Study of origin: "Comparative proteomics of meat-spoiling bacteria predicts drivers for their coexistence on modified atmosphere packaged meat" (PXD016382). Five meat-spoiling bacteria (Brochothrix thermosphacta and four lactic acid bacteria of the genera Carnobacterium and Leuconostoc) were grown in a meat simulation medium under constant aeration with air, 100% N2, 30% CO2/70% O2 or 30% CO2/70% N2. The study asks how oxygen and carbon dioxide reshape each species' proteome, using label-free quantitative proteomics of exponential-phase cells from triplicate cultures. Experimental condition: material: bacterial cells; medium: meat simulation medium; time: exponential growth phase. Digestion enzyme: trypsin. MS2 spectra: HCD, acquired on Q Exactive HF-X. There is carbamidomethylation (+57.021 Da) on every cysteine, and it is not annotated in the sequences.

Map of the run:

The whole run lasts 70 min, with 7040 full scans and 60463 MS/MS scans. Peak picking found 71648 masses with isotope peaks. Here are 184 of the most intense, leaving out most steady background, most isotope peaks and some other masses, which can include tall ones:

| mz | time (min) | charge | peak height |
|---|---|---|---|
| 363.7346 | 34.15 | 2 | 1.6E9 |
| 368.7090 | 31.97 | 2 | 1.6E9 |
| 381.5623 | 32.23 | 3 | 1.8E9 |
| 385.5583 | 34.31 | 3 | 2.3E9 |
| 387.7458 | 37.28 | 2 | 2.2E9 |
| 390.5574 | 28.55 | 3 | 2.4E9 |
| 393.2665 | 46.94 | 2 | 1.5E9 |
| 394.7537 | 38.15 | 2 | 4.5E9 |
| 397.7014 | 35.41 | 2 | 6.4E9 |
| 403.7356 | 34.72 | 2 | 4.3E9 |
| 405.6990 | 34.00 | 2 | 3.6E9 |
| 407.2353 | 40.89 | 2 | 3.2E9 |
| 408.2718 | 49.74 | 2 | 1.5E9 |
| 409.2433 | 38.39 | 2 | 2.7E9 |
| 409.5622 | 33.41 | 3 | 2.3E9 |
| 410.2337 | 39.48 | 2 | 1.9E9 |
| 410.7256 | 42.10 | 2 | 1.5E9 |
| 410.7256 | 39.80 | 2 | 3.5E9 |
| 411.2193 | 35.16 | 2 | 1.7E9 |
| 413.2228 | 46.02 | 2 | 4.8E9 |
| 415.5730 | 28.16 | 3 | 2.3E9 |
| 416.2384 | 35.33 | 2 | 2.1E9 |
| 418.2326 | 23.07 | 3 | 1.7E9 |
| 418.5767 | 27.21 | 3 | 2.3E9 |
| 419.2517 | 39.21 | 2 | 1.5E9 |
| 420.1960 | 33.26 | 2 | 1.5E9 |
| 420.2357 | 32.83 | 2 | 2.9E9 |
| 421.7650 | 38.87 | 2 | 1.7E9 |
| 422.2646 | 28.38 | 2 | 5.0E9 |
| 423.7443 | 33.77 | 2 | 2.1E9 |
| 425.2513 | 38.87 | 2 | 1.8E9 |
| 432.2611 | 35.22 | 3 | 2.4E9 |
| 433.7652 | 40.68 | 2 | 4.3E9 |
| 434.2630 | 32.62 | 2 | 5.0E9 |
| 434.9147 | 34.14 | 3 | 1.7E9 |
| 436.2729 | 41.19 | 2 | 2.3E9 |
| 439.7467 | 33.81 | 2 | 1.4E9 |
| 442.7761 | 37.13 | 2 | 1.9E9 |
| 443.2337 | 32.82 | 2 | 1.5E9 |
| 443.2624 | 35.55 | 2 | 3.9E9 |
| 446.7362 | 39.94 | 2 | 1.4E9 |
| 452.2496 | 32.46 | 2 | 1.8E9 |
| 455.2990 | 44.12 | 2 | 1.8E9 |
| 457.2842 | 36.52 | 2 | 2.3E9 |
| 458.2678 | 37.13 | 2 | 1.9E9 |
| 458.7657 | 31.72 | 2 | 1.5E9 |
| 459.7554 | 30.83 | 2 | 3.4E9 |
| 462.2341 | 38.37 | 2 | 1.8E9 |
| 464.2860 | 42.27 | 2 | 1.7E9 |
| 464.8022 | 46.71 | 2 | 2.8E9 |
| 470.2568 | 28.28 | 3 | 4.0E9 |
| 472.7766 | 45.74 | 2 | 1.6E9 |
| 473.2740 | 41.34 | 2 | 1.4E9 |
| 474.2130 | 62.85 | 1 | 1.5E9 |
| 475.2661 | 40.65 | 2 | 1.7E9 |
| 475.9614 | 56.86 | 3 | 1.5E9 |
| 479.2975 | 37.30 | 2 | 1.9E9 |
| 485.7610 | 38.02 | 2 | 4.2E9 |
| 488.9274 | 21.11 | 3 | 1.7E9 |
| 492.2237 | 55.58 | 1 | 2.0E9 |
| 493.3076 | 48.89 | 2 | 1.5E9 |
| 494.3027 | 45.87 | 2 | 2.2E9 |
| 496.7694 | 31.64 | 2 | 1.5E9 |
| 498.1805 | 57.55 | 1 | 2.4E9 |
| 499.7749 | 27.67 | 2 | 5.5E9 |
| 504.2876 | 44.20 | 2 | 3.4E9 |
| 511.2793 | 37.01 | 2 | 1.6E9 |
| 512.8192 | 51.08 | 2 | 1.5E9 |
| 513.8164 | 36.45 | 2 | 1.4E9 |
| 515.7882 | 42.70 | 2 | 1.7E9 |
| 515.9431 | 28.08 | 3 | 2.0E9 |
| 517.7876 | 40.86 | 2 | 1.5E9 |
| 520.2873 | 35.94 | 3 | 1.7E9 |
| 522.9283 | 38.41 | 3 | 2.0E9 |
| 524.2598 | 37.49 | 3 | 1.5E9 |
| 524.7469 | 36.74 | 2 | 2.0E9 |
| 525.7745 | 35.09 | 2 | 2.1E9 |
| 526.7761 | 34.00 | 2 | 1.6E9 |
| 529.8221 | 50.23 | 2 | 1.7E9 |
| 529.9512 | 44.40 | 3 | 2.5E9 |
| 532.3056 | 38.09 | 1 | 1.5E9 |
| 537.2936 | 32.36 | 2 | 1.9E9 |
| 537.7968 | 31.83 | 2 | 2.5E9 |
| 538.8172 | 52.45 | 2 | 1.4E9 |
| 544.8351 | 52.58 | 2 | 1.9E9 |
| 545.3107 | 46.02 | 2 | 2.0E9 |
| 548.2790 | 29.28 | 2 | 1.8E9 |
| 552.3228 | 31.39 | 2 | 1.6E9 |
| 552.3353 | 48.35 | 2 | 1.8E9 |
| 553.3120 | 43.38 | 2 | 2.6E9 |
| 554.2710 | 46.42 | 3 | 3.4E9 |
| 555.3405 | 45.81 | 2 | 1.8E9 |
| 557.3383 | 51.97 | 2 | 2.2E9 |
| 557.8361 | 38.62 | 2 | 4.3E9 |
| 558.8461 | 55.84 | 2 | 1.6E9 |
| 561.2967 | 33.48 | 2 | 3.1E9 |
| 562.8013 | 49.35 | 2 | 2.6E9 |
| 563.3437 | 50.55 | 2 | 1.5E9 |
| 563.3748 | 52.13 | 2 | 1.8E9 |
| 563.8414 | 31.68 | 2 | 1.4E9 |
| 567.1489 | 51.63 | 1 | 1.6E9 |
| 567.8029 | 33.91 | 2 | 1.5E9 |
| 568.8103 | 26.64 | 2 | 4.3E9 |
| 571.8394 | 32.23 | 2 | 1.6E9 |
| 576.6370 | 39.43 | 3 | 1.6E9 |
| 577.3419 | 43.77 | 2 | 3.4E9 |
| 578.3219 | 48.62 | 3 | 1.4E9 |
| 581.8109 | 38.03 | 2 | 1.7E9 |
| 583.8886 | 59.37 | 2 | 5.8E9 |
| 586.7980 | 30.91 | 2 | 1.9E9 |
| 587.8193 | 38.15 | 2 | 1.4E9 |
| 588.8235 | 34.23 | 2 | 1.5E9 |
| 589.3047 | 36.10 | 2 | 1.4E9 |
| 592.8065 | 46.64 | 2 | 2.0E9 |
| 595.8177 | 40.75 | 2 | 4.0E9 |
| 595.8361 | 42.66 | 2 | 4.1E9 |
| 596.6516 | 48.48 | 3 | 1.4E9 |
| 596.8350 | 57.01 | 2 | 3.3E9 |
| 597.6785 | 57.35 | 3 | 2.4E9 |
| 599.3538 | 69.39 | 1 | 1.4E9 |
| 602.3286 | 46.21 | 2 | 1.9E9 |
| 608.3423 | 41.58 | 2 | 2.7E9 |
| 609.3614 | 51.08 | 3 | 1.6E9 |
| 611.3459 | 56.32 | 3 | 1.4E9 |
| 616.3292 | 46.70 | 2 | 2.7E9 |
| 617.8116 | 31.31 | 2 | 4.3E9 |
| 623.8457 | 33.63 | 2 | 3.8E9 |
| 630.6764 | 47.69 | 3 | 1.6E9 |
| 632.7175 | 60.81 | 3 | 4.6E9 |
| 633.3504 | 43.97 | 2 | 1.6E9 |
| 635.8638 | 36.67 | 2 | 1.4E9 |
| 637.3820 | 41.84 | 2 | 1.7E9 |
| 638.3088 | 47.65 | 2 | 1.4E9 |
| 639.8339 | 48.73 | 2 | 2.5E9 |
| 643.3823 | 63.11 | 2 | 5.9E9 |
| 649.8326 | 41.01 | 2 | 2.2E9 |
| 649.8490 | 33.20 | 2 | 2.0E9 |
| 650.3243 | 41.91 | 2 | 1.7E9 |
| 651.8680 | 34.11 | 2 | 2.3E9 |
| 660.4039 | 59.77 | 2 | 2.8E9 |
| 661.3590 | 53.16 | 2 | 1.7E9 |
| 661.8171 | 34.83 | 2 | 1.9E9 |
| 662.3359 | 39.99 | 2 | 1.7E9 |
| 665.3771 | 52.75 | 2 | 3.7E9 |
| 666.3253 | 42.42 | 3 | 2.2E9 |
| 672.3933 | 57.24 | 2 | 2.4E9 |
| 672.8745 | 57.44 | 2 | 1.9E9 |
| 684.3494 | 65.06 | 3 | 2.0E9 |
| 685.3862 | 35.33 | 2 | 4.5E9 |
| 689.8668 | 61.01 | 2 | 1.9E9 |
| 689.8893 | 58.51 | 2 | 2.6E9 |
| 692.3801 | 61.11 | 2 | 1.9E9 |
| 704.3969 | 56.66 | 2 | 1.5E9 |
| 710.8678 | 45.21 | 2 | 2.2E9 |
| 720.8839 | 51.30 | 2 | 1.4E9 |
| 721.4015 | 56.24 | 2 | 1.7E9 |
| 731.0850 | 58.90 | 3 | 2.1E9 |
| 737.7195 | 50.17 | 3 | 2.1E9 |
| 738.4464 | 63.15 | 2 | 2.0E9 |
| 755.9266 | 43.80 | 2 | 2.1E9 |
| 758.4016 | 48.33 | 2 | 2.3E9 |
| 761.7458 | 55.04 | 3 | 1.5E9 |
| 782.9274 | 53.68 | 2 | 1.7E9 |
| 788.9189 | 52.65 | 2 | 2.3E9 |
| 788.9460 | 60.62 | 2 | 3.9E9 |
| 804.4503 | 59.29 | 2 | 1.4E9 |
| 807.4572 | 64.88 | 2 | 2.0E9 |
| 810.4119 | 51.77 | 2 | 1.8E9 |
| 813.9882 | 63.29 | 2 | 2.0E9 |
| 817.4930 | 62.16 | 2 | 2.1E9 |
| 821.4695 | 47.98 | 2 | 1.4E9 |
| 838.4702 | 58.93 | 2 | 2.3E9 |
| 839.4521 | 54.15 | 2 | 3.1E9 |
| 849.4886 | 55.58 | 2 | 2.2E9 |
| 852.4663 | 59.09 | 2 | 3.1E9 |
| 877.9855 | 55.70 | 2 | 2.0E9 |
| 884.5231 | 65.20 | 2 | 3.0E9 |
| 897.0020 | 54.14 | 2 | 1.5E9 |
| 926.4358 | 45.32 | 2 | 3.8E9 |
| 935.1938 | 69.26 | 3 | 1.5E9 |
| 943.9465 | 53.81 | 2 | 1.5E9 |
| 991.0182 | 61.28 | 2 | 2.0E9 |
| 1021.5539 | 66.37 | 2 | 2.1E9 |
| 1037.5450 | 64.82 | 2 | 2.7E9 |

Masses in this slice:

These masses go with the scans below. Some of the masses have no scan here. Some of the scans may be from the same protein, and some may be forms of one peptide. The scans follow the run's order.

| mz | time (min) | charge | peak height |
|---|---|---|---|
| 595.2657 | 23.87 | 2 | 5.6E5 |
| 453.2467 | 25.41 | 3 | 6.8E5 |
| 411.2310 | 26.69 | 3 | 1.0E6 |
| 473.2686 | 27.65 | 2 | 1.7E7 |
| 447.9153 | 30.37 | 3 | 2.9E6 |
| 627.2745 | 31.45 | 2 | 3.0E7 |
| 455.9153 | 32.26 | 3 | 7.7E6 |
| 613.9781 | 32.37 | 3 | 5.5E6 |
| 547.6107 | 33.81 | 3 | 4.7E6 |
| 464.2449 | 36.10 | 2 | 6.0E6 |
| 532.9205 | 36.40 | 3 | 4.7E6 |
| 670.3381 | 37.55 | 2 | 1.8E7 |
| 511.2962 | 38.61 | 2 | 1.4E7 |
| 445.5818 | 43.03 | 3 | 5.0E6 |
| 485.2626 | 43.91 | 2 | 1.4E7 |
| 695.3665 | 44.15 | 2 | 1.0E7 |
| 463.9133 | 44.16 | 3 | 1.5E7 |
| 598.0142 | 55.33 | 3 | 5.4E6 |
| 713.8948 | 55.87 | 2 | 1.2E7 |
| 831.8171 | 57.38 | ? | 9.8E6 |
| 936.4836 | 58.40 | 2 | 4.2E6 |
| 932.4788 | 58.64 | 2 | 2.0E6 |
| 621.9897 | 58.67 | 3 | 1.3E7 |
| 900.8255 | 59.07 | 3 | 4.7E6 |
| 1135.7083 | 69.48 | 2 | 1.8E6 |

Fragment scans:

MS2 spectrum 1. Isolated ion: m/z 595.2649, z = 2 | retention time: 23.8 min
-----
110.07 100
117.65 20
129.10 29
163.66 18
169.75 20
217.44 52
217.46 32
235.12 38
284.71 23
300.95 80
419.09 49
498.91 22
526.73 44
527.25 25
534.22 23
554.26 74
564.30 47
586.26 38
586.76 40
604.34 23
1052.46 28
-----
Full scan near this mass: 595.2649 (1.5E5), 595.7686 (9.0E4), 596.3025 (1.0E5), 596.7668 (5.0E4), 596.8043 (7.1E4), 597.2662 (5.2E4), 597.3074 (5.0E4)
Peak identities:
110.07 imm H
526.73 y8²⁺
586.76 p-H2O²⁺ iso1
586.26 p-H2O²⁺
235.12 b2
1052.46 y8
Top hit: HPEFNM[+15.9949]ENR
Probability correct: 90%

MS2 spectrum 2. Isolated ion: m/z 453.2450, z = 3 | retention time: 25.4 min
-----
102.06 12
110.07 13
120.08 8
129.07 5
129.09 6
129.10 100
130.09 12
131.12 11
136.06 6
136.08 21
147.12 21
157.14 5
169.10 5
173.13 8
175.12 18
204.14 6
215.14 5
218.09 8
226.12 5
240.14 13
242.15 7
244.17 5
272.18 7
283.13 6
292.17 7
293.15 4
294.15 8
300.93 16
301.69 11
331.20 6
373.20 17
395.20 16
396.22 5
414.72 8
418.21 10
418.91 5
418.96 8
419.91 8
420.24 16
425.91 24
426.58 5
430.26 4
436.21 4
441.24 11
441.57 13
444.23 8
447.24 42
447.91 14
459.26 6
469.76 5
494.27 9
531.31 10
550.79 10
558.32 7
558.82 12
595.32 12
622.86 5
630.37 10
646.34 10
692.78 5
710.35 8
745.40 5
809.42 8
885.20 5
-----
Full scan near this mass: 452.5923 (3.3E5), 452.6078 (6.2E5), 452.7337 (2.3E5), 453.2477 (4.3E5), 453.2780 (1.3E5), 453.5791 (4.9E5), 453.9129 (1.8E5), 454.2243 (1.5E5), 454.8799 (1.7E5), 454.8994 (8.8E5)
Peak identities:
129.10 y1-H2O
447.24 p-H2O³⁺
136.08 imm Y
147.12 y1
373.20 b6-H2O²⁺
395.20 y3
240.14 b2-H2O
130.09 y1-NH3
102.06 a1
595.32 y5
550.79 y9²⁺
630.37 b5-H2O
494.27 y4
710.35 y6
809.42 y7
294.15 y2
331.20 y3-CH4SO
745.40 b6-H2O
396.22 y7-H2O²⁺
Top hit: EKYKVDTVTM[+15.9949]K
Probability correct: 99%

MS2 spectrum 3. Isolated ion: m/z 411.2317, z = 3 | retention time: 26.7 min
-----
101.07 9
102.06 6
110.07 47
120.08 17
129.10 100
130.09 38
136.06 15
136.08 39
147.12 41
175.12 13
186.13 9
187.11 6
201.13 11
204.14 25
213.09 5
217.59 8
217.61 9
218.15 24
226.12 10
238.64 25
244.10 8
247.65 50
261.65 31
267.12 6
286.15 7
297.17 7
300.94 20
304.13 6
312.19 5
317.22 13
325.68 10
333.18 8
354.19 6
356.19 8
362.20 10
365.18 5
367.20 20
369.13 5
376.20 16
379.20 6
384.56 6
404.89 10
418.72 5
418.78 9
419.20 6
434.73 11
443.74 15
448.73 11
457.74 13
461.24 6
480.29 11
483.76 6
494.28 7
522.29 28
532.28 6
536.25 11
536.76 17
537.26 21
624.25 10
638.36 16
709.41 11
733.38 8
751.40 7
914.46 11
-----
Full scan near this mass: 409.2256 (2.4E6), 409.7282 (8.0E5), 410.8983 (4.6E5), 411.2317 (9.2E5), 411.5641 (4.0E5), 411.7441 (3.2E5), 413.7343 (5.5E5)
Peak identities:
129.10 y1-H2O
110.07 imm H
147.12 y1
136.08 imm Y
130.09 y1-NH3
261.65 b4²⁺
522.29 b4
204.14 y2
367.20 b7-H2O²⁺
638.36 y6
376.20 b7²⁺
317.22 y3
457.74 b8²⁺
480.29 y4
448.73 b8-H2O²⁺
914.46 b8
709.41 y7
404.89 p-H2O³⁺
325.68 b6²⁺
186.13 y2-H2O
733.38 b7-H2O
297.17 b5²⁺
751.40 b7
286.15 b2
102.06 a1
187.11 y2-NH3
Top hit: ERVHAGTYLGK isolated at M+1
Probability correct: 99%

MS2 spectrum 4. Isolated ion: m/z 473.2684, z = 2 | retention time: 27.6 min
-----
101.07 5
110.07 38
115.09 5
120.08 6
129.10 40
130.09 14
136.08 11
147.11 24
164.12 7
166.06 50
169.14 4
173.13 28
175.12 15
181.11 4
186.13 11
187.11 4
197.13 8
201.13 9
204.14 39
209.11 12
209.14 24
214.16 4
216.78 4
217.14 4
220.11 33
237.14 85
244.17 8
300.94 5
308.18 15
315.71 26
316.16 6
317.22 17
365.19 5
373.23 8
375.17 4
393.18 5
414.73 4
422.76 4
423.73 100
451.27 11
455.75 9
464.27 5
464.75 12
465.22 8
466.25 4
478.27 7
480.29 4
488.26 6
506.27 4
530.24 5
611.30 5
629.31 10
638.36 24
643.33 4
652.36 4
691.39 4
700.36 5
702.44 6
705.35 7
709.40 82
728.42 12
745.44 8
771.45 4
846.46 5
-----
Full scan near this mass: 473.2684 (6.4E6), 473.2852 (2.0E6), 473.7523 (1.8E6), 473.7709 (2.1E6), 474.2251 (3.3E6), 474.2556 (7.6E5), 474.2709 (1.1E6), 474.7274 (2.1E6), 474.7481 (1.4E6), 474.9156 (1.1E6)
Peak identities:
423.73 y8²⁺
237.14 b2
709.40 y7
129.10 y1-H2O
204.14 y2
110.07 imm H
638.36 y6
147.11 y1
209.14 a2
317.22 y3
308.18 b3
130.09 y1-NH3
209.11 internal HA
136.08 imm Y
186.13 y2-H2O
629.31 b6
846.46 y8
611.30 b6-H2O
393.18 internal AGTY
480.29 y4
187.11 y2-NH3
181.11 internal HA-CO
691.39 y7-H2O
466.25 b5
414.73 y8-H2O²⁺
Top hit: VHAGTYLGK
Probability correct: 99%

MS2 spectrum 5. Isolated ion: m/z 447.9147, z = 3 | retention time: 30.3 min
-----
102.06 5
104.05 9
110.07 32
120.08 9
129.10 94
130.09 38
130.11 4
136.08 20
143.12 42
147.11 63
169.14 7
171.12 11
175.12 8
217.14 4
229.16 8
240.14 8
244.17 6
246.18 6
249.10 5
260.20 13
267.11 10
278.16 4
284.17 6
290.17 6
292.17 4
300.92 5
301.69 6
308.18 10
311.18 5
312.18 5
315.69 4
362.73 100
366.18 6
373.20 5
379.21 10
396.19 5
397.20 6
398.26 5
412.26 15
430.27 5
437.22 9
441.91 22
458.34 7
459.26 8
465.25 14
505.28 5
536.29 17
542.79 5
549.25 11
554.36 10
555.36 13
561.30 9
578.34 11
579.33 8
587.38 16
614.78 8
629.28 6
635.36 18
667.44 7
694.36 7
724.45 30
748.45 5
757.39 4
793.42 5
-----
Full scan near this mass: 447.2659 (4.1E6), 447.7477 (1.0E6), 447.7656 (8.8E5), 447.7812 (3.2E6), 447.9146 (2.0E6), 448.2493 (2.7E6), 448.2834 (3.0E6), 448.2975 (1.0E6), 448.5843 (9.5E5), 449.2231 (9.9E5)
Relative to scan 2, this peptide measures about 15.99 Da lighter. Shared peaks include scan 2's y1. Moved by the same mass: that scan's y2 to 278.16, y3 to 379.21, y5 to 579.33, y6 to 694.36, y7 to 793.42.
Peak identities:
129.10 y1-H2O
147.11 y1
130.09 y1-NH3
441.91 p-H2O³⁺
136.08 imm Y
379.21 y3
104.05 imm M
579.33 y5
240.14 b2-H2O
694.36 y6
290.17 y5²⁺
793.42 y7
542.79 y9²⁺
373.20 b6-H2O²⁺
102.06 a1
130.11 y1-H2O iso1
315.69 b5-H2O²⁺
278.16 y2
Top hit: EKYKVDTVTMK
Probability correct: 99%
Likely co-fragmented peptide: AVHEVVLK (2+), giving b2 171.12, y2 260.20, b3 308.18, b4 437.22, y4 458.34, b5 536.29, y5 587.38, b6 635.36, y6 724.45

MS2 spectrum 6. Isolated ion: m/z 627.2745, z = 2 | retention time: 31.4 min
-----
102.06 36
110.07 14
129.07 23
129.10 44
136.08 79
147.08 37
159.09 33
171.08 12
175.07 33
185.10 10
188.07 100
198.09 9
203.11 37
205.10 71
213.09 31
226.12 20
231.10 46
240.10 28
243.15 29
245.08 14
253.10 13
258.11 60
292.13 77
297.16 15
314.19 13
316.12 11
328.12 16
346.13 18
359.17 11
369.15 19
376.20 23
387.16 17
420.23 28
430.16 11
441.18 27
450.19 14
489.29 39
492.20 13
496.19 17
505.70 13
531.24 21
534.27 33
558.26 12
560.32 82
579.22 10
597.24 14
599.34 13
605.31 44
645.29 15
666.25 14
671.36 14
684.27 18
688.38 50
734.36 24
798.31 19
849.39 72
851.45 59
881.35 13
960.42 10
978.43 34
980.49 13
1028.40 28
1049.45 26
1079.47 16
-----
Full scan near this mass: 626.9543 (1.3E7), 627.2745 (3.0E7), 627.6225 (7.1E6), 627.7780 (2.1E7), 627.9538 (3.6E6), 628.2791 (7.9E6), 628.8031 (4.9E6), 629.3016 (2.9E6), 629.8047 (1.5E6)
Peak identities:
292.13 y2
849.39 y7
205.10 y1
258.11 b3-H2O
605.31 y5
147.08 a2
102.06 imm E
978.43 y8
159.09 imm W
175.07 b2
534.27 y4
420.23 y3
1049.45 b10
734.36 y6
531.24 y9-H2O²⁺
346.13 internal TED
387.16 b4-H2O
328.12 internal TED-H2O
1079.47 y9
314.19 internal ANK
430.16 internal DEAN
316.12 internal DEA
359.17 y6-NH3²⁺
960.42 y8-H2O
Top hit: SSTEDEANKSW
Probability correct: 99%
Likely co-fragmented peptide: HDQDTSNTEYQALNSR (3+), giving b2 253.10, y3 376.20, y4 489.29, b4 496.19, y5 560.32, b5 597.24, b6 684.27, y6 688.38, b7 798.31, y7 851.45, b9 1028.40

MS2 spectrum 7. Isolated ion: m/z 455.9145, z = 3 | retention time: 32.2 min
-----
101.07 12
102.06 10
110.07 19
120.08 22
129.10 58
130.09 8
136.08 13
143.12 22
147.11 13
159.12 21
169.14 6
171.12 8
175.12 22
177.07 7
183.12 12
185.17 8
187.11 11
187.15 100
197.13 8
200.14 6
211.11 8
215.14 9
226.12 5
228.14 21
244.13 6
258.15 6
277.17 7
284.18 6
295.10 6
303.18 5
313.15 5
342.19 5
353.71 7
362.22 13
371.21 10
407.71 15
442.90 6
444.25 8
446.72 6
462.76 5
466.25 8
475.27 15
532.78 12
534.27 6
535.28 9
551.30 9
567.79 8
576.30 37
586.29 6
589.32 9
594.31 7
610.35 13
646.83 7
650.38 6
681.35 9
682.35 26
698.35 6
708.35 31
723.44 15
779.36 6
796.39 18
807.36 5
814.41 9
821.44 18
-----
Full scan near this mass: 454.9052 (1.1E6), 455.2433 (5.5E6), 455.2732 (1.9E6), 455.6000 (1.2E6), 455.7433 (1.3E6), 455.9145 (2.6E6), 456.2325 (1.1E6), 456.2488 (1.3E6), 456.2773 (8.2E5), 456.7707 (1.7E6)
Peak identities:
187.15 a2
576.30 y9²⁺
708.35 y5
175.12 y1
821.44 y6
475.27 y7²⁺
136.08 imm Y
532.78 y8²⁺
101.07 imm Q
215.14 b2
444.25 internal ISDK
567.79 y9-NH3²⁺
197.13 b2-H2O
466.25 y3
594.31 y4
303.18 y2
Top hit: TISDKINQYQR
Probability correct: 99%

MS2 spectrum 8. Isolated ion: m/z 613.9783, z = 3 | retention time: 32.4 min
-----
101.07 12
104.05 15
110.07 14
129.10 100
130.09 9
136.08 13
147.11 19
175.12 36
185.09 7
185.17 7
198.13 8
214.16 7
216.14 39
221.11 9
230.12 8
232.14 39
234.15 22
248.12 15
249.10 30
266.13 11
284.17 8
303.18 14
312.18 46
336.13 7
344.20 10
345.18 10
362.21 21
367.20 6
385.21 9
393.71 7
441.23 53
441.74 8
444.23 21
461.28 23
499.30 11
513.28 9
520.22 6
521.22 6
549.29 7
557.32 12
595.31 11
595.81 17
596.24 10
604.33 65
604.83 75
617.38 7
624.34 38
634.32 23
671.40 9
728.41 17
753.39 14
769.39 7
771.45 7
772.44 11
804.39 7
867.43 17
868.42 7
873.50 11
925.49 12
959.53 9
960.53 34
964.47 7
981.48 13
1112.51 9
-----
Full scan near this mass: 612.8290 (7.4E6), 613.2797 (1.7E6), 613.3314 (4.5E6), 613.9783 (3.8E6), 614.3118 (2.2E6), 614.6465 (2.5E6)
Peak identities:
129.10 y1-H2O
216.14 b2
624.34 y5
461.28 y4
234.15 y2
362.21 y3
147.11 y1
728.41 b7
867.43 y7
104.05 imm M
753.39 y6
136.08 imm Y
981.48 y8
101.07 imm Q
499.30 b5
344.20 y3-H2O
345.18 y3-NH3
513.28 internal PSVTQ
130.09 y1-NH3
1112.51 y9
198.13 b2-H2O
284.17 internal PSV
804.39 y14-NH3²⁺
868.42 y15-NH3²⁺
Top hit: SKPSVTQMNNEYVQSK
Probability correct: 99%
Likely co-fragmented peptide: QHSTTILPDGR (2+), giving y1 175.12, y2 232.14, b2 266.13, y4 444.23, y5 557.32, y7 771.45, y9 959.53

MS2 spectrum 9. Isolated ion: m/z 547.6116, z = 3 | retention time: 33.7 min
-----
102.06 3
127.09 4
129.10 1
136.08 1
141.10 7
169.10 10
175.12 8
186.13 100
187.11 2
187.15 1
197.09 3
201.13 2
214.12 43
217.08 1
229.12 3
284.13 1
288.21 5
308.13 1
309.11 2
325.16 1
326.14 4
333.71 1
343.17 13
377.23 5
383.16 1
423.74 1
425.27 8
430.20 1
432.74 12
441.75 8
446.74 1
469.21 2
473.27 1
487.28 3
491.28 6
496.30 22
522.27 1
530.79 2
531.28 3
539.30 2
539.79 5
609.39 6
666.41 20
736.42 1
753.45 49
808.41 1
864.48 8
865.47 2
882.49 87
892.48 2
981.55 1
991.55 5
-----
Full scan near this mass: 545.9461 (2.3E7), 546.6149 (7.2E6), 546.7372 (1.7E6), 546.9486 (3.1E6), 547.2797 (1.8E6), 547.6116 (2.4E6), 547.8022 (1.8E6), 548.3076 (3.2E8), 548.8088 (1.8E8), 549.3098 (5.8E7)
Peak identities:
136.08 imm Y
Top hit: NQTIDYVETTRGDK isolated at M+1
Probability correct: 50%

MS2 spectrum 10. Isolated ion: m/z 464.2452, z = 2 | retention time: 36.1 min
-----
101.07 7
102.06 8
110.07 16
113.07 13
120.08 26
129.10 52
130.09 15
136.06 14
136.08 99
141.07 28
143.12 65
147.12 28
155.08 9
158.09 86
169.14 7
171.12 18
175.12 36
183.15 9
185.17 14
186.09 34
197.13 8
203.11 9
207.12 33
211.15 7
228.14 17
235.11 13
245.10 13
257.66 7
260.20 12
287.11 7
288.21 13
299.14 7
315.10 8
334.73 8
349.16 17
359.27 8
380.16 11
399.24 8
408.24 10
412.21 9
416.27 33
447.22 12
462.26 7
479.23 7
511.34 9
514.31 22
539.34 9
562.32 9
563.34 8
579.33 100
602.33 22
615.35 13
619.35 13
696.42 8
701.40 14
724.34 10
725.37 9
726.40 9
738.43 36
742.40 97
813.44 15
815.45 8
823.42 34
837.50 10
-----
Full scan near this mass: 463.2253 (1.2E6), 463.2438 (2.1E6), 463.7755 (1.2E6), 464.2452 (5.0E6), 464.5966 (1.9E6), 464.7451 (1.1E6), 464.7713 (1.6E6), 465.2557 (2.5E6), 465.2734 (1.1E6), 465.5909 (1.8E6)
Peak identities:
579.33 y4
136.08 imm Y
742.40 y5
158.09 a2
175.12 y1
186.09 b2
207.12 internal AY-CO
416.27 y3
349.16 b3
813.44 y6
235.11 internal AY
288.21 y2
725.37 y5-NH3
399.24 y3-NH3
101.07 imm Q
Top hit: NAYYQLR
Probability correct: 99%

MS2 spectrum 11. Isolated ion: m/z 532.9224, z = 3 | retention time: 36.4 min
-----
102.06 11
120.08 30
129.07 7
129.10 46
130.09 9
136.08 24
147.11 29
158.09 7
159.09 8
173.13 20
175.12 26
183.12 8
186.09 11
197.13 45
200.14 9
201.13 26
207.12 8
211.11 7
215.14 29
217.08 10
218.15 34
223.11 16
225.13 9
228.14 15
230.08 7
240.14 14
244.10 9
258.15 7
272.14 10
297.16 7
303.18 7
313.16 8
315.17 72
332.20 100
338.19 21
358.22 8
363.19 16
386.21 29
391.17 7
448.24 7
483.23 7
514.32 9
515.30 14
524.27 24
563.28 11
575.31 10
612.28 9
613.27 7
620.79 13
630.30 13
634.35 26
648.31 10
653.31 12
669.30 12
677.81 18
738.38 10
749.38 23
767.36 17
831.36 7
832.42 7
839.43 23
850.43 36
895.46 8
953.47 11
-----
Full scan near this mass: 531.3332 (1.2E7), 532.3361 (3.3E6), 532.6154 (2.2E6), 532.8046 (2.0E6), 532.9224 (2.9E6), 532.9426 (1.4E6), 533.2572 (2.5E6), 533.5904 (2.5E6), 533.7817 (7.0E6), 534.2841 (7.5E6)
Peak identities:
215.14 a2
175.12 y1
524.27 y3
136.08 imm Y
338.19 y2
677.81 y10²⁺
767.36 y5
620.79 y9²⁺
669.30 y10-NH3²⁺
653.31 y4
563.28 y8²⁺
102.06 a1
225.13 b2-H2O
612.28 y9-NH3²⁺
895.46 y6
159.09 imm W
158.09 y1-NH3
Top hit: ELNDTEKNEWYR
Probability correct: 99%
Likely co-fragmented peptide: LNTYDEIAK (2+), giving y1 147.11, y2 218.15, b2 228.14, y5 575.31, y6 738.38, y7 839.43, y8 953.47

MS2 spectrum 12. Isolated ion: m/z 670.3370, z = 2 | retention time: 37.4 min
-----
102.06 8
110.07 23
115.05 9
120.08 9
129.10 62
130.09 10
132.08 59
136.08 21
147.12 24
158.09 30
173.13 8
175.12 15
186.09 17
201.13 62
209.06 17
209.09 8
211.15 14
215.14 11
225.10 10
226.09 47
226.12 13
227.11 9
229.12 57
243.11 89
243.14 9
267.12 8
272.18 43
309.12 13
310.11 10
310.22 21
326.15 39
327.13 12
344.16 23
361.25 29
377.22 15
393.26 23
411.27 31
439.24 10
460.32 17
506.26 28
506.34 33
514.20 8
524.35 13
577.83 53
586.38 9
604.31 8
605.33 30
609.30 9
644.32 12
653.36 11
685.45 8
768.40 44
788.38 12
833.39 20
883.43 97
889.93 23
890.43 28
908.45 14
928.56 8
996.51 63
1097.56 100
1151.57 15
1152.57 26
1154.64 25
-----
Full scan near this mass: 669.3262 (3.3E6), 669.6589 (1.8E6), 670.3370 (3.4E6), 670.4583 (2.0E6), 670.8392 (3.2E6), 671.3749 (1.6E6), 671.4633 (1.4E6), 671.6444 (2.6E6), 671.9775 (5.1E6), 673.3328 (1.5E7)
Peak identities:
1097.56 y9
883.43 y7
243.11 b2
996.51 y8
201.13 internal ID-CO
229.12 internal ID
226.09 b2-NH3
768.40 y6
326.15 b3-H2O
605.33 y5
158.09 y1-NH3
506.26 y4
344.16 b3
136.08 imm Y
175.12 y1
377.22 y3
327.13 b3-NH3
215.14 internal TI
225.10 b2-H2O
439.24 b4-H2O
102.06 imm E
604.31 y10-H2O²⁺
Top hit: NQTIDYVETTR
Probability correct: 99%

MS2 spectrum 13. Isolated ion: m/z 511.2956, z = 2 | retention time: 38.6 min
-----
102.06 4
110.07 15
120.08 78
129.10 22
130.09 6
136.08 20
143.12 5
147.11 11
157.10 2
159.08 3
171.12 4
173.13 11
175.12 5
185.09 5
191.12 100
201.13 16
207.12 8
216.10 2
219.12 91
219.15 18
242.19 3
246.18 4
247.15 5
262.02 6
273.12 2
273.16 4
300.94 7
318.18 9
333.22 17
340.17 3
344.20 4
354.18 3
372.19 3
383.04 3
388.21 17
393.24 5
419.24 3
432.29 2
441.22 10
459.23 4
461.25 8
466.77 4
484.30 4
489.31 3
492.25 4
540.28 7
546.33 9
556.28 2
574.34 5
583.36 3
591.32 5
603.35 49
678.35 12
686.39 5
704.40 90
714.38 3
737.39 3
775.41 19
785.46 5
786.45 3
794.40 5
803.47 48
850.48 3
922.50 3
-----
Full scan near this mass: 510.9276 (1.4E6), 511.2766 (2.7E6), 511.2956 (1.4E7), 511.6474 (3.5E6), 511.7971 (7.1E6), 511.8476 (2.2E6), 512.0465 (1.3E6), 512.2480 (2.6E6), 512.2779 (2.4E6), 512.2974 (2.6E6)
Peak identities:
191.12 a2
219.12 b2
704.40 y8
120.08 imm F
603.35 y7
803.47 y9
129.10 y1-H2O
219.15 internal FV-CO
333.22 y3
201.13 internal VT
173.13 internal VT-CO
147.11 y1
546.33 y6
318.18 b3
130.09 y1-NH3
393.24 y9-H2O²⁺
686.39 y8-H2O
247.15 internal FV
785.46 y9-H2O
466.77 y10-H2O²⁺
246.18 y2
786.45 y9-NH3
159.08 internal TG
489.31 y5
157.10 internal GV
216.10 internal TGG
432.29 y4
273.12 internal TGGG
Top hit: AFVTGGGVSVK
Probability correct: 99%

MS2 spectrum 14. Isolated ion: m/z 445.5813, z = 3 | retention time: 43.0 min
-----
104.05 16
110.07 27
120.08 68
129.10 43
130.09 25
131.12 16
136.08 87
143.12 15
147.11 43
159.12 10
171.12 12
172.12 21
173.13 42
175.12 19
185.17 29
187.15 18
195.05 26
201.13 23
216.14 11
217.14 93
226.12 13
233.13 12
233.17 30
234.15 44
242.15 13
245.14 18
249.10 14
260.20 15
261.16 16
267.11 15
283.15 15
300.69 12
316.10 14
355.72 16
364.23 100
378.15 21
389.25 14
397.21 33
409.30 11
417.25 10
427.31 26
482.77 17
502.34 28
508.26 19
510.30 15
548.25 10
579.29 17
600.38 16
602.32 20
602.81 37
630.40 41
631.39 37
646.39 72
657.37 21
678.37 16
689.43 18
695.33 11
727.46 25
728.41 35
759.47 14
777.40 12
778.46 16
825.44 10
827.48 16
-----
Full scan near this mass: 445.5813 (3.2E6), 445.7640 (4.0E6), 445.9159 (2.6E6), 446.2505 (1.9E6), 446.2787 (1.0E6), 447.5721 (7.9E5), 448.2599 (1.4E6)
Peak identities:
136.08 imm Y
120.08 imm F
234.15 y2
147.11 y1
129.10 y1-H2O
602.81 y10-NH3²⁺
728.41 y6
397.21 y3
110.07 imm H
130.09 y1-NH3
657.37 y5
602.32 y10-H2O²⁺
508.26 b4
482.77 y8²⁺
827.48 y7
678.37 b6
510.30 y4
242.15 b2
216.14 y2-H2O
825.44 b7
Top hit: LQEHVAFLYSK
Probability correct: 99%

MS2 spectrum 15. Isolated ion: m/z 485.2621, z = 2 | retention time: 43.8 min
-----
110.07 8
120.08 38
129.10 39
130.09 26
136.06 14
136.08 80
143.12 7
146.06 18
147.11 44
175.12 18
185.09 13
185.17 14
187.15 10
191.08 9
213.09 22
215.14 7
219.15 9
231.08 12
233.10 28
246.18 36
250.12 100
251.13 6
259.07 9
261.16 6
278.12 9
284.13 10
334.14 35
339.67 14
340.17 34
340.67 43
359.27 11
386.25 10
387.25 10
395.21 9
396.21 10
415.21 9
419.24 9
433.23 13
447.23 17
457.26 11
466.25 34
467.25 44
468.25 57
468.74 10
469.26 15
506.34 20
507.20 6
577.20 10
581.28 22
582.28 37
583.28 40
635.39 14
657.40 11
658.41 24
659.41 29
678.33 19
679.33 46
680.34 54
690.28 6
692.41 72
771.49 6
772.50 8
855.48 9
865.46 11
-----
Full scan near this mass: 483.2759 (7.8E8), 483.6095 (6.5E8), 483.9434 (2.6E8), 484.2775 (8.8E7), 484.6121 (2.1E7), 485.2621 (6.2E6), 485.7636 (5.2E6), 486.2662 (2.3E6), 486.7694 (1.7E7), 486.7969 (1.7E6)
Peak identities:
250.12 a2
136.08 imm Y
692.41 y6
147.11 y1
129.10 y1-H2O
120.08 imm F
246.18 y2
334.14 internal GEF
130.09 y1-NH3
506.34 y4
447.23 internal GEFI
635.39 y5
359.27 y3
419.24 y7-H2O²⁺
278.12 b2
855.48 y7
Top hit: NYGEFIVK
Probability correct: 99%

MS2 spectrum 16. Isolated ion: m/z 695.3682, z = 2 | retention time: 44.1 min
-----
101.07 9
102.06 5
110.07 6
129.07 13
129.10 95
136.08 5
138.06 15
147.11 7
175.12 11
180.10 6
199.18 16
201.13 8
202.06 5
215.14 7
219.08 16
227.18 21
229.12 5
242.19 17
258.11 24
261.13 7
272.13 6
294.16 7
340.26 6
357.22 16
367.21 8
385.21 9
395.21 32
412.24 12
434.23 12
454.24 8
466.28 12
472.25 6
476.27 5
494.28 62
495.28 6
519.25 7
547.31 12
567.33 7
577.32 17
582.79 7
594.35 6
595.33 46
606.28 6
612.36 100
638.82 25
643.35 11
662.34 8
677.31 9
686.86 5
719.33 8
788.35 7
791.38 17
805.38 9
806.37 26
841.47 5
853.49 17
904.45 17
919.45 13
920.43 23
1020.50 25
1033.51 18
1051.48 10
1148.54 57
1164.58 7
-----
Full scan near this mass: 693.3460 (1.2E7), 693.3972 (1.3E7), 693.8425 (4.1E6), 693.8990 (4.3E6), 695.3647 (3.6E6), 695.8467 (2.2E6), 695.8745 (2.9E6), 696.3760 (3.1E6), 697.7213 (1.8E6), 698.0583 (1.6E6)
Peak identities:
1148.54 y9
638.82 y10²⁺
920.43 y7
1033.51 y8
791.38 y6
242.19 b2
357.22 b3
547.31 y4
434.23 y3
175.12 y1
101.07 imm Q
662.34 y5
102.06 imm E
686.86 p-NH3²⁺
Top hit: LKDLEEDIMQR
Probability correct: 99%
Likely co-fragmented peptide: ILLM[+15.9949]VQAGDATDK (2+), giving y1 147.11, b2 227.18, b3 340.26, y6 606.28, y8 805.38, y9 904.45, y10 1051.48, y11 1164.58

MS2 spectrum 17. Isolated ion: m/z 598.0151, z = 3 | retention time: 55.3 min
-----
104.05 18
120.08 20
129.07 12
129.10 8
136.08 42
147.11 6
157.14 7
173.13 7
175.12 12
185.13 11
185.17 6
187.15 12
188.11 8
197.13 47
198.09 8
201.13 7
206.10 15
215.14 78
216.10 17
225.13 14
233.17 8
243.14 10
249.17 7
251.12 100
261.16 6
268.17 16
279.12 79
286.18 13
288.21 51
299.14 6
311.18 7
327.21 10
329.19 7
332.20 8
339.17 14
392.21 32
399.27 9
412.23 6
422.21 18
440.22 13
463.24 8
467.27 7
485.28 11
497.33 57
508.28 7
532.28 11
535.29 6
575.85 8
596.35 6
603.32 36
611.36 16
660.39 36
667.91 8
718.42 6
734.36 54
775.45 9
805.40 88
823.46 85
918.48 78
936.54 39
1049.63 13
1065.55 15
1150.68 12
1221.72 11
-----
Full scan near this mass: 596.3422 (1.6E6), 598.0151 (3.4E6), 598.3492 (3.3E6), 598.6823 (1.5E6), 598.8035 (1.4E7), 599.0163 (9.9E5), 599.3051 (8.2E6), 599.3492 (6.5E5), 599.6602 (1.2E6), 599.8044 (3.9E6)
Peak identities:
823.46 y6
215.14 a2
497.33 y4
136.08 imm Y
936.54 y7
660.39 y5
268.17 internal TLA-H2O
611.36 y10²⁺
225.13 b2-H2O
339.17 b3-H2O
1049.63 y8
286.18 internal TLA
440.22 b4-H2O
1150.68 y9
1221.72 y10
243.14 b2
775.45 y13²⁺
399.27 internal LATL
129.10 y1-H2O
575.85 y9²⁺
667.91 y11²⁺
329.19 a3
249.17 y4²⁺
718.42 y12²⁺
412.23 y6²⁺
147.11 y1
Top hit: EINTLATLIYYPRPK
Probability correct: 99%
Likely co-fragmented peptide: MFLAMAEDIR (2+), giving y1 175.12, b2 279.12, y2 288.21, b3 392.21, b4 463.24, y4 532.28, y5 603.32, y6 734.36, y7 805.40, y8 918.48, y9 1065.55

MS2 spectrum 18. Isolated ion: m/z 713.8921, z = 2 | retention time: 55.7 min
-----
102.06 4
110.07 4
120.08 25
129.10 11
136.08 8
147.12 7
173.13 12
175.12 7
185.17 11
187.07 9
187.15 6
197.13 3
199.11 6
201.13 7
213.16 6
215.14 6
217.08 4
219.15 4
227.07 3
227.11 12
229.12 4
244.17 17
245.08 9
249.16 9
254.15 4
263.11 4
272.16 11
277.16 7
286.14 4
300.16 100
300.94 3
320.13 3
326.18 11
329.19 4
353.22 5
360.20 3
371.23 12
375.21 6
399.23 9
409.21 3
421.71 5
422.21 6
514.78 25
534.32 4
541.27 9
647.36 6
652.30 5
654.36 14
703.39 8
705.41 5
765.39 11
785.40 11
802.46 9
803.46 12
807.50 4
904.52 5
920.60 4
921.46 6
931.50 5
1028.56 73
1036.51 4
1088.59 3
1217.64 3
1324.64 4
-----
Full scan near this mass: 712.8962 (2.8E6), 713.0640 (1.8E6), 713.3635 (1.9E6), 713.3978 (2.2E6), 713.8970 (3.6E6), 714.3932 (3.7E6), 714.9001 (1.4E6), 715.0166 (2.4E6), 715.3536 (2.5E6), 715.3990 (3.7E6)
Peak identities:
300.16 b3
1028.56 y9
514.78 y9²⁺
244.17 y2
654.36 internal PEVSQI
227.11 internal PE
371.23 a4
185.17 internal LV-CO
129.10 y1-H2O
272.16 a3
326.18 internal VPE
399.23 b4
802.46 y7
187.07 b2
541.27 internal PEVSQ
703.39 y6
147.12 y1
201.13 internal DL-CO
213.16 internal LV
199.11 internal PE-CO
375.21 y3
931.50 y8
102.06 imm E
329.19 internal SQI
229.12 internal DL
197.13 internal VP
Top hit: ADLVPEVSQIMPK
Probability correct: 99%
Likely co-fragmented peptide: EDFDGVLNEFDK (2+), giving b2 245.08, y3 409.21, y5 652.30, y6 765.39, y9 1036.51

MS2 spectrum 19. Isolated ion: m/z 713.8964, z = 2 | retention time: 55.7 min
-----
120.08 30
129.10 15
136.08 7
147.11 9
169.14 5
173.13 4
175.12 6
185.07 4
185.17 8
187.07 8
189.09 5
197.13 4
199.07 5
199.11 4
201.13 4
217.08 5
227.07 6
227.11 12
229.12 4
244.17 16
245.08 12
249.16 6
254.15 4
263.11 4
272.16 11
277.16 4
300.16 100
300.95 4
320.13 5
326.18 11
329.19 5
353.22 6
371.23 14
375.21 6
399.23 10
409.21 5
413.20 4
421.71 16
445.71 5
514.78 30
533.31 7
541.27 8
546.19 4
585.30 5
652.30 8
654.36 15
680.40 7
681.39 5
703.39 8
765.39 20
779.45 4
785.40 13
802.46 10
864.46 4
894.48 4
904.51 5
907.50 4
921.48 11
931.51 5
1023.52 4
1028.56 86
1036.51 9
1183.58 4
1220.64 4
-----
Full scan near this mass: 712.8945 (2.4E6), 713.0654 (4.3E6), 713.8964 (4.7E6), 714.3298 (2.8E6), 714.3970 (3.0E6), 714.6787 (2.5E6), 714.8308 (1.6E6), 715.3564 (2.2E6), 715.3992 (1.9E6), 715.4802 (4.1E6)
Same precursor as scan 18 and at about the same time. Shared peaks include scan 18's y1, y2, y3, y6, y7, y8, y9 and y9²⁺.
Peak identities:
300.16 b3
1028.56 y9
514.78 y9²⁺
244.17 y2
654.36 internal PEVSQI
129.10 y1-H2O
371.23 a4
227.11 internal PE
326.18 internal VPE
272.16 a3
921.48 b9-H2O
802.46 y7
399.23 b4
147.11 y1
541.27 internal PEVSQ
187.07 b2
703.39 y6
375.21 y3
169.14 internal VP-CO
931.51 y8
329.19 internal SQI
199.11 internal PE-CO
201.13 internal DL-CO
229.12 internal DL
197.13 internal VP
Top hit: ADLVPEVSQIMPK
Probability correct: 99%
Likely co-fragmented peptide: EDFDGVLNEFDK (2+), giving b2 245.08, y3 409.21, y5 652.30, y6 765.39, y7 864.46, y9 1036.51, y10 1183.58

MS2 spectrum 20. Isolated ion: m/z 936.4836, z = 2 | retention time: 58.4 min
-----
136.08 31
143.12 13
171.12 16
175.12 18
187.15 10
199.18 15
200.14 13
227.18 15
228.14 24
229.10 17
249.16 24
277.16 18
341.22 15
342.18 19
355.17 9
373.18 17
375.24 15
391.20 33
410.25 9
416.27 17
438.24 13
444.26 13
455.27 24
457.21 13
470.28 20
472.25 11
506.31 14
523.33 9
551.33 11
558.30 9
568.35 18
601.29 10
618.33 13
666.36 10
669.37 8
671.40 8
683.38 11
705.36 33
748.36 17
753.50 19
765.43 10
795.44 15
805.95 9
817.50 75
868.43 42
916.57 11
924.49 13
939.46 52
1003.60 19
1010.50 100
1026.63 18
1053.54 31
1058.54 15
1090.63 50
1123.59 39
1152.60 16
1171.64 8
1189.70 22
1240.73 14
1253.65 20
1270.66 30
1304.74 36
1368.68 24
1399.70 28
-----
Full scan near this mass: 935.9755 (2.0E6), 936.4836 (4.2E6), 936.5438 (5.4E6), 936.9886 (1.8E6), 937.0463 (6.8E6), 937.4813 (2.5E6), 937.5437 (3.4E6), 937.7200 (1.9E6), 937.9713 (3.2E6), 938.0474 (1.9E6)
Peak identities:
391.20 b3
1053.54 y9
136.08 imm Y
1368.68 y12
249.16 a2
1253.65 y11
175.12 y1
277.16 b2
1152.60 y10
341.22 internal LNL
795.44 y7
375.24 y3
924.49 y8
618.33 y11-H2O²⁺
Top hit: YLNLDTVEESYGISLR
Probability correct: 99%
Likely co-fragmented peptide: GLSDVEFIAAYSSDLQR (2+), giving b2 171.12, b4 373.18, y3 416.27, b5 472.25, b6 601.29, y6 705.36, b7 748.36, y7 868.43, y9 1010.50, y10 1123.59, y11 1270.66, y12 1399.70

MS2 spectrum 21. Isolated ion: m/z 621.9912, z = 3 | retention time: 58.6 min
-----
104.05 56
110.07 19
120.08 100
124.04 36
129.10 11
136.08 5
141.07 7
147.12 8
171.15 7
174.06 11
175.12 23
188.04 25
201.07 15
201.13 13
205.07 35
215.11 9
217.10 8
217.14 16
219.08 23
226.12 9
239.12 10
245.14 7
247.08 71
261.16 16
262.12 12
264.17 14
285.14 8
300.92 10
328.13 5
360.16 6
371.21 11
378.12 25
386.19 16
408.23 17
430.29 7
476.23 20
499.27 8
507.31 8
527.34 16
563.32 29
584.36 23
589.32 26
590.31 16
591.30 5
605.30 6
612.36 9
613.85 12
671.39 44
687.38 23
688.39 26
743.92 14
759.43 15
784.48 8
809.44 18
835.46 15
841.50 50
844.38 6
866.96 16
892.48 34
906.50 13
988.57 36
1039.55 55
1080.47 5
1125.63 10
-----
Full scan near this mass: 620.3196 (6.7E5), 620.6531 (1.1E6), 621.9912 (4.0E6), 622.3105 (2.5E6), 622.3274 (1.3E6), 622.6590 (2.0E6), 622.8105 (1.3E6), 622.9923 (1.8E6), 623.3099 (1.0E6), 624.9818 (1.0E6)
Peak identities:
120.08 imm F
247.08 b2
104.05 imm M
841.50 y9
671.39 y7
988.57 y10
563.32 y11²⁺
378.12 b3
175.12 y1
687.38 y13²⁺
219.08 a2
584.36 y6
110.07 imm H
809.44 y15²⁺
217.14 internal MI-CO
386.19 internal FTH
866.96 y16²⁺
527.34 y5
264.17 y5²⁺
743.92 y14²⁺
201.13 internal IS
613.85 y12²⁺
1125.63 y11
239.12 internal TH
226.12 internal GPA
499.27 internal IFTH
784.48 y8
285.14 internal HF
245.14 internal MI
430.29 y4
360.16 internal DMI
1080.47 b9
Top hit: MDMIFTHFGISGPAALR
Probability correct: 99%
Likely co-fragmented peptide: GM[+15.9949]FGFVIWDR (2+), giving b2 205.07, y3 476.23, y4 589.32, y5 688.39, y6 835.46, y7 892.48, y8 1039.55

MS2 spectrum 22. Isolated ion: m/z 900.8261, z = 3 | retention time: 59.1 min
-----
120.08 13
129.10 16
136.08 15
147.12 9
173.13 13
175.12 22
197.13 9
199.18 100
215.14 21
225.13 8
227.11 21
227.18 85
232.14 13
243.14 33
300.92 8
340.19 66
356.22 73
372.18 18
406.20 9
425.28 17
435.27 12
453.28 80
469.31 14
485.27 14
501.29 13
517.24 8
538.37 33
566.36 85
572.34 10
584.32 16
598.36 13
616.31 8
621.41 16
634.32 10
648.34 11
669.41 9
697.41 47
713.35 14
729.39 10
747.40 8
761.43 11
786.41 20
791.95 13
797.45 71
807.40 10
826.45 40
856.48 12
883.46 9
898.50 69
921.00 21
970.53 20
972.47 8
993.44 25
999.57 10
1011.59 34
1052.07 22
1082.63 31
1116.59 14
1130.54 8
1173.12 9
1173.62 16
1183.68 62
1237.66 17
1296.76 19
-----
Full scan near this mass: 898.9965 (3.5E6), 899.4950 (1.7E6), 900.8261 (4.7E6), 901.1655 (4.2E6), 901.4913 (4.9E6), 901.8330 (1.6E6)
Peak identities:
199.18 a2
227.18 b2
356.22 b3
797.45 y6
898.50 y7
1183.68 y10
1011.59 y8
243.14 internal IE
1082.63 y9
175.12 y1
1052.07 y18²⁺
215.14 internal IT
921.00 y16²⁺
970.53 y17²⁺
1296.76 y11
372.18 internal ELE
1237.66 y21²⁺
1173.62 y20²⁺ iso1
136.08 imm Y
485.27 internal IELE
1116.59 y19²⁺
469.31 b4
120.08 imm F
598.36 b5
791.95 y14²⁺
856.48 y15²⁺
435.27 y3
572.34 y4
1173.12 y20²⁺
406.20 internal LEY
197.13 internal IT-H2O
225.13 internal IE-H2O
Top hit: IIELEYVEEGTQITAITPQHFIR
Probability correct: 99%

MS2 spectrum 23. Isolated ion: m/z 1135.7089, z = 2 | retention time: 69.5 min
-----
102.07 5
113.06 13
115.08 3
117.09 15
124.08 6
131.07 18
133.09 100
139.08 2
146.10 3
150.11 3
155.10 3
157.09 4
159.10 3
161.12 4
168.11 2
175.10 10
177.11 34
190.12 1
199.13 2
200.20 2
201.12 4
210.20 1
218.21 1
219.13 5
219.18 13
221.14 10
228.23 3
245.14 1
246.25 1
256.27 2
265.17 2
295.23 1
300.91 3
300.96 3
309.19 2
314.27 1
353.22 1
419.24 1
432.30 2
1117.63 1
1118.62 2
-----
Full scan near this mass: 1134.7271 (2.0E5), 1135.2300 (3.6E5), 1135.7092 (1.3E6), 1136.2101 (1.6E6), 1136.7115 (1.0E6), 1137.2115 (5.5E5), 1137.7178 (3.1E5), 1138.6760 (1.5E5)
Peak identities: none
Top hit: unknown

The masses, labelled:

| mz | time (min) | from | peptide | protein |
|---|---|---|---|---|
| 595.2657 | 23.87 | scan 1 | HPEFNM[+15.9949]ENR | fbp |
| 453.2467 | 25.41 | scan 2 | EKYKVDTVTM[+15.9949]K | NAD(P)/FAD-dependent oxidoreductase (A0A1D2KAW5) |
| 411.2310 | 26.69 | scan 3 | ERVHAGTYLGK isolated at M+1 | hflX |
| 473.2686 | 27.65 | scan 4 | VHAGTYLGK | hflX |
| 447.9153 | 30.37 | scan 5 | EKYKVDTVTMK | NAD(P)/FAD-dependent oxidoreductase (A0A1D2KAW5) |
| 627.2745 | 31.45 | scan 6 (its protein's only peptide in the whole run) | SSTEDEANKSW | PspC domain-containing protein (A0A1D2LSX8) (rests on one peptide) |
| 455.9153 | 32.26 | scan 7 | TISDKINQYQR | hflX |
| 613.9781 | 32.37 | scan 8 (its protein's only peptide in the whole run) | SKPSVTQMNNEYVQSK | Putative septum formation initiator DivIC (A0A1D2M0B4) (rests on one peptide) |
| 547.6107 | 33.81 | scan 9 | NQTIDYVETTRGDK isolated at M+1 (uncertain) | NAD(P)/FAD-dependent oxidoreductase (A0A1D2KAW5), if the peptide is right |
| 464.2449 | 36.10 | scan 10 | NAYYQLR | fbp |
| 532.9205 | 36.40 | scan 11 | ELNDTEKNEWYR | fbp |
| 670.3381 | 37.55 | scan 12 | NQTIDYVETTR | NAD(P)/FAD-dependent oxidoreductase (A0A1D2KAW5) |
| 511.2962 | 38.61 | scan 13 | AFVTGGGVSVK | NAD(P)/FAD-dependent oxidoreductase (A0A1D2KAW5) |
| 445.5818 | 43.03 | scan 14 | LQEHVAFLYSK | fbp |
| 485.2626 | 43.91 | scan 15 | NYGEFIVK | hflX |
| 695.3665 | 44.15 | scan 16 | LKDLEEDIMQR | NAD(P)/FAD-dependent oxidoreductase (A0A1D2KAW5) |
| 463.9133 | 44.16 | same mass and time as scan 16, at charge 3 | LKDLEEDIMQR | NAD(P)/FAD-dependent oxidoreductase (A0A1D2KAW5) |
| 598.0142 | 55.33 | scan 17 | EINTLATLIYYPRPK | fbp |
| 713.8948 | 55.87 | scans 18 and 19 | ADLVPEVSQIMPK | hflX |
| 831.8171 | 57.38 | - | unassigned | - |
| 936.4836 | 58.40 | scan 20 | YLNLDTVEESYGISLR | fbp |
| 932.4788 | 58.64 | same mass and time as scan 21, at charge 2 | MDMIFTHFGISGPAALR | NAD(P)/FAD-dependent oxidoreductase (A0A1D2KAW5) |
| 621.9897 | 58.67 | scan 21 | MDMIFTHFGISGPAALR | NAD(P)/FAD-dependent oxidoreductase (A0A1D2KAW5) |
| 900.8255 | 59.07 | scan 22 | IIELEYVEEGTQITAITPQHFIR | hflX |
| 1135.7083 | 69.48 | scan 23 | unassigned | - |

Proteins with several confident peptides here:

- Scans 1, 10, 11, 14, 17 and 20: 6 peptides of Fructose-1,6-bisphosphatase class 3 (fbp, A0A1D2LZ08). These scans cover residues 80-94, 101-112, 253-268, 326-334, 393-403 and 507-513 of its 656 residues.
- Scans 2, 5, 12, 13, 16 and 21: 5 peptides of NAD(P)/FAD-dependent oxidoreductase (CNY62_09535, A0A1D2KAW5). These scans cover residues 140-150, 235-251, 261-271, 280-290 and 358-368 of its 431 residues. Scan 9 may belong here too.
- Scans 3, 4, 7, 15, 18, 19 and 22: 6 peptides of GTPase HflX (hflX, A0A1D2L616). These scans cover residues 44-54, 163-173, 324-336 and 388-418 of its 418 residues.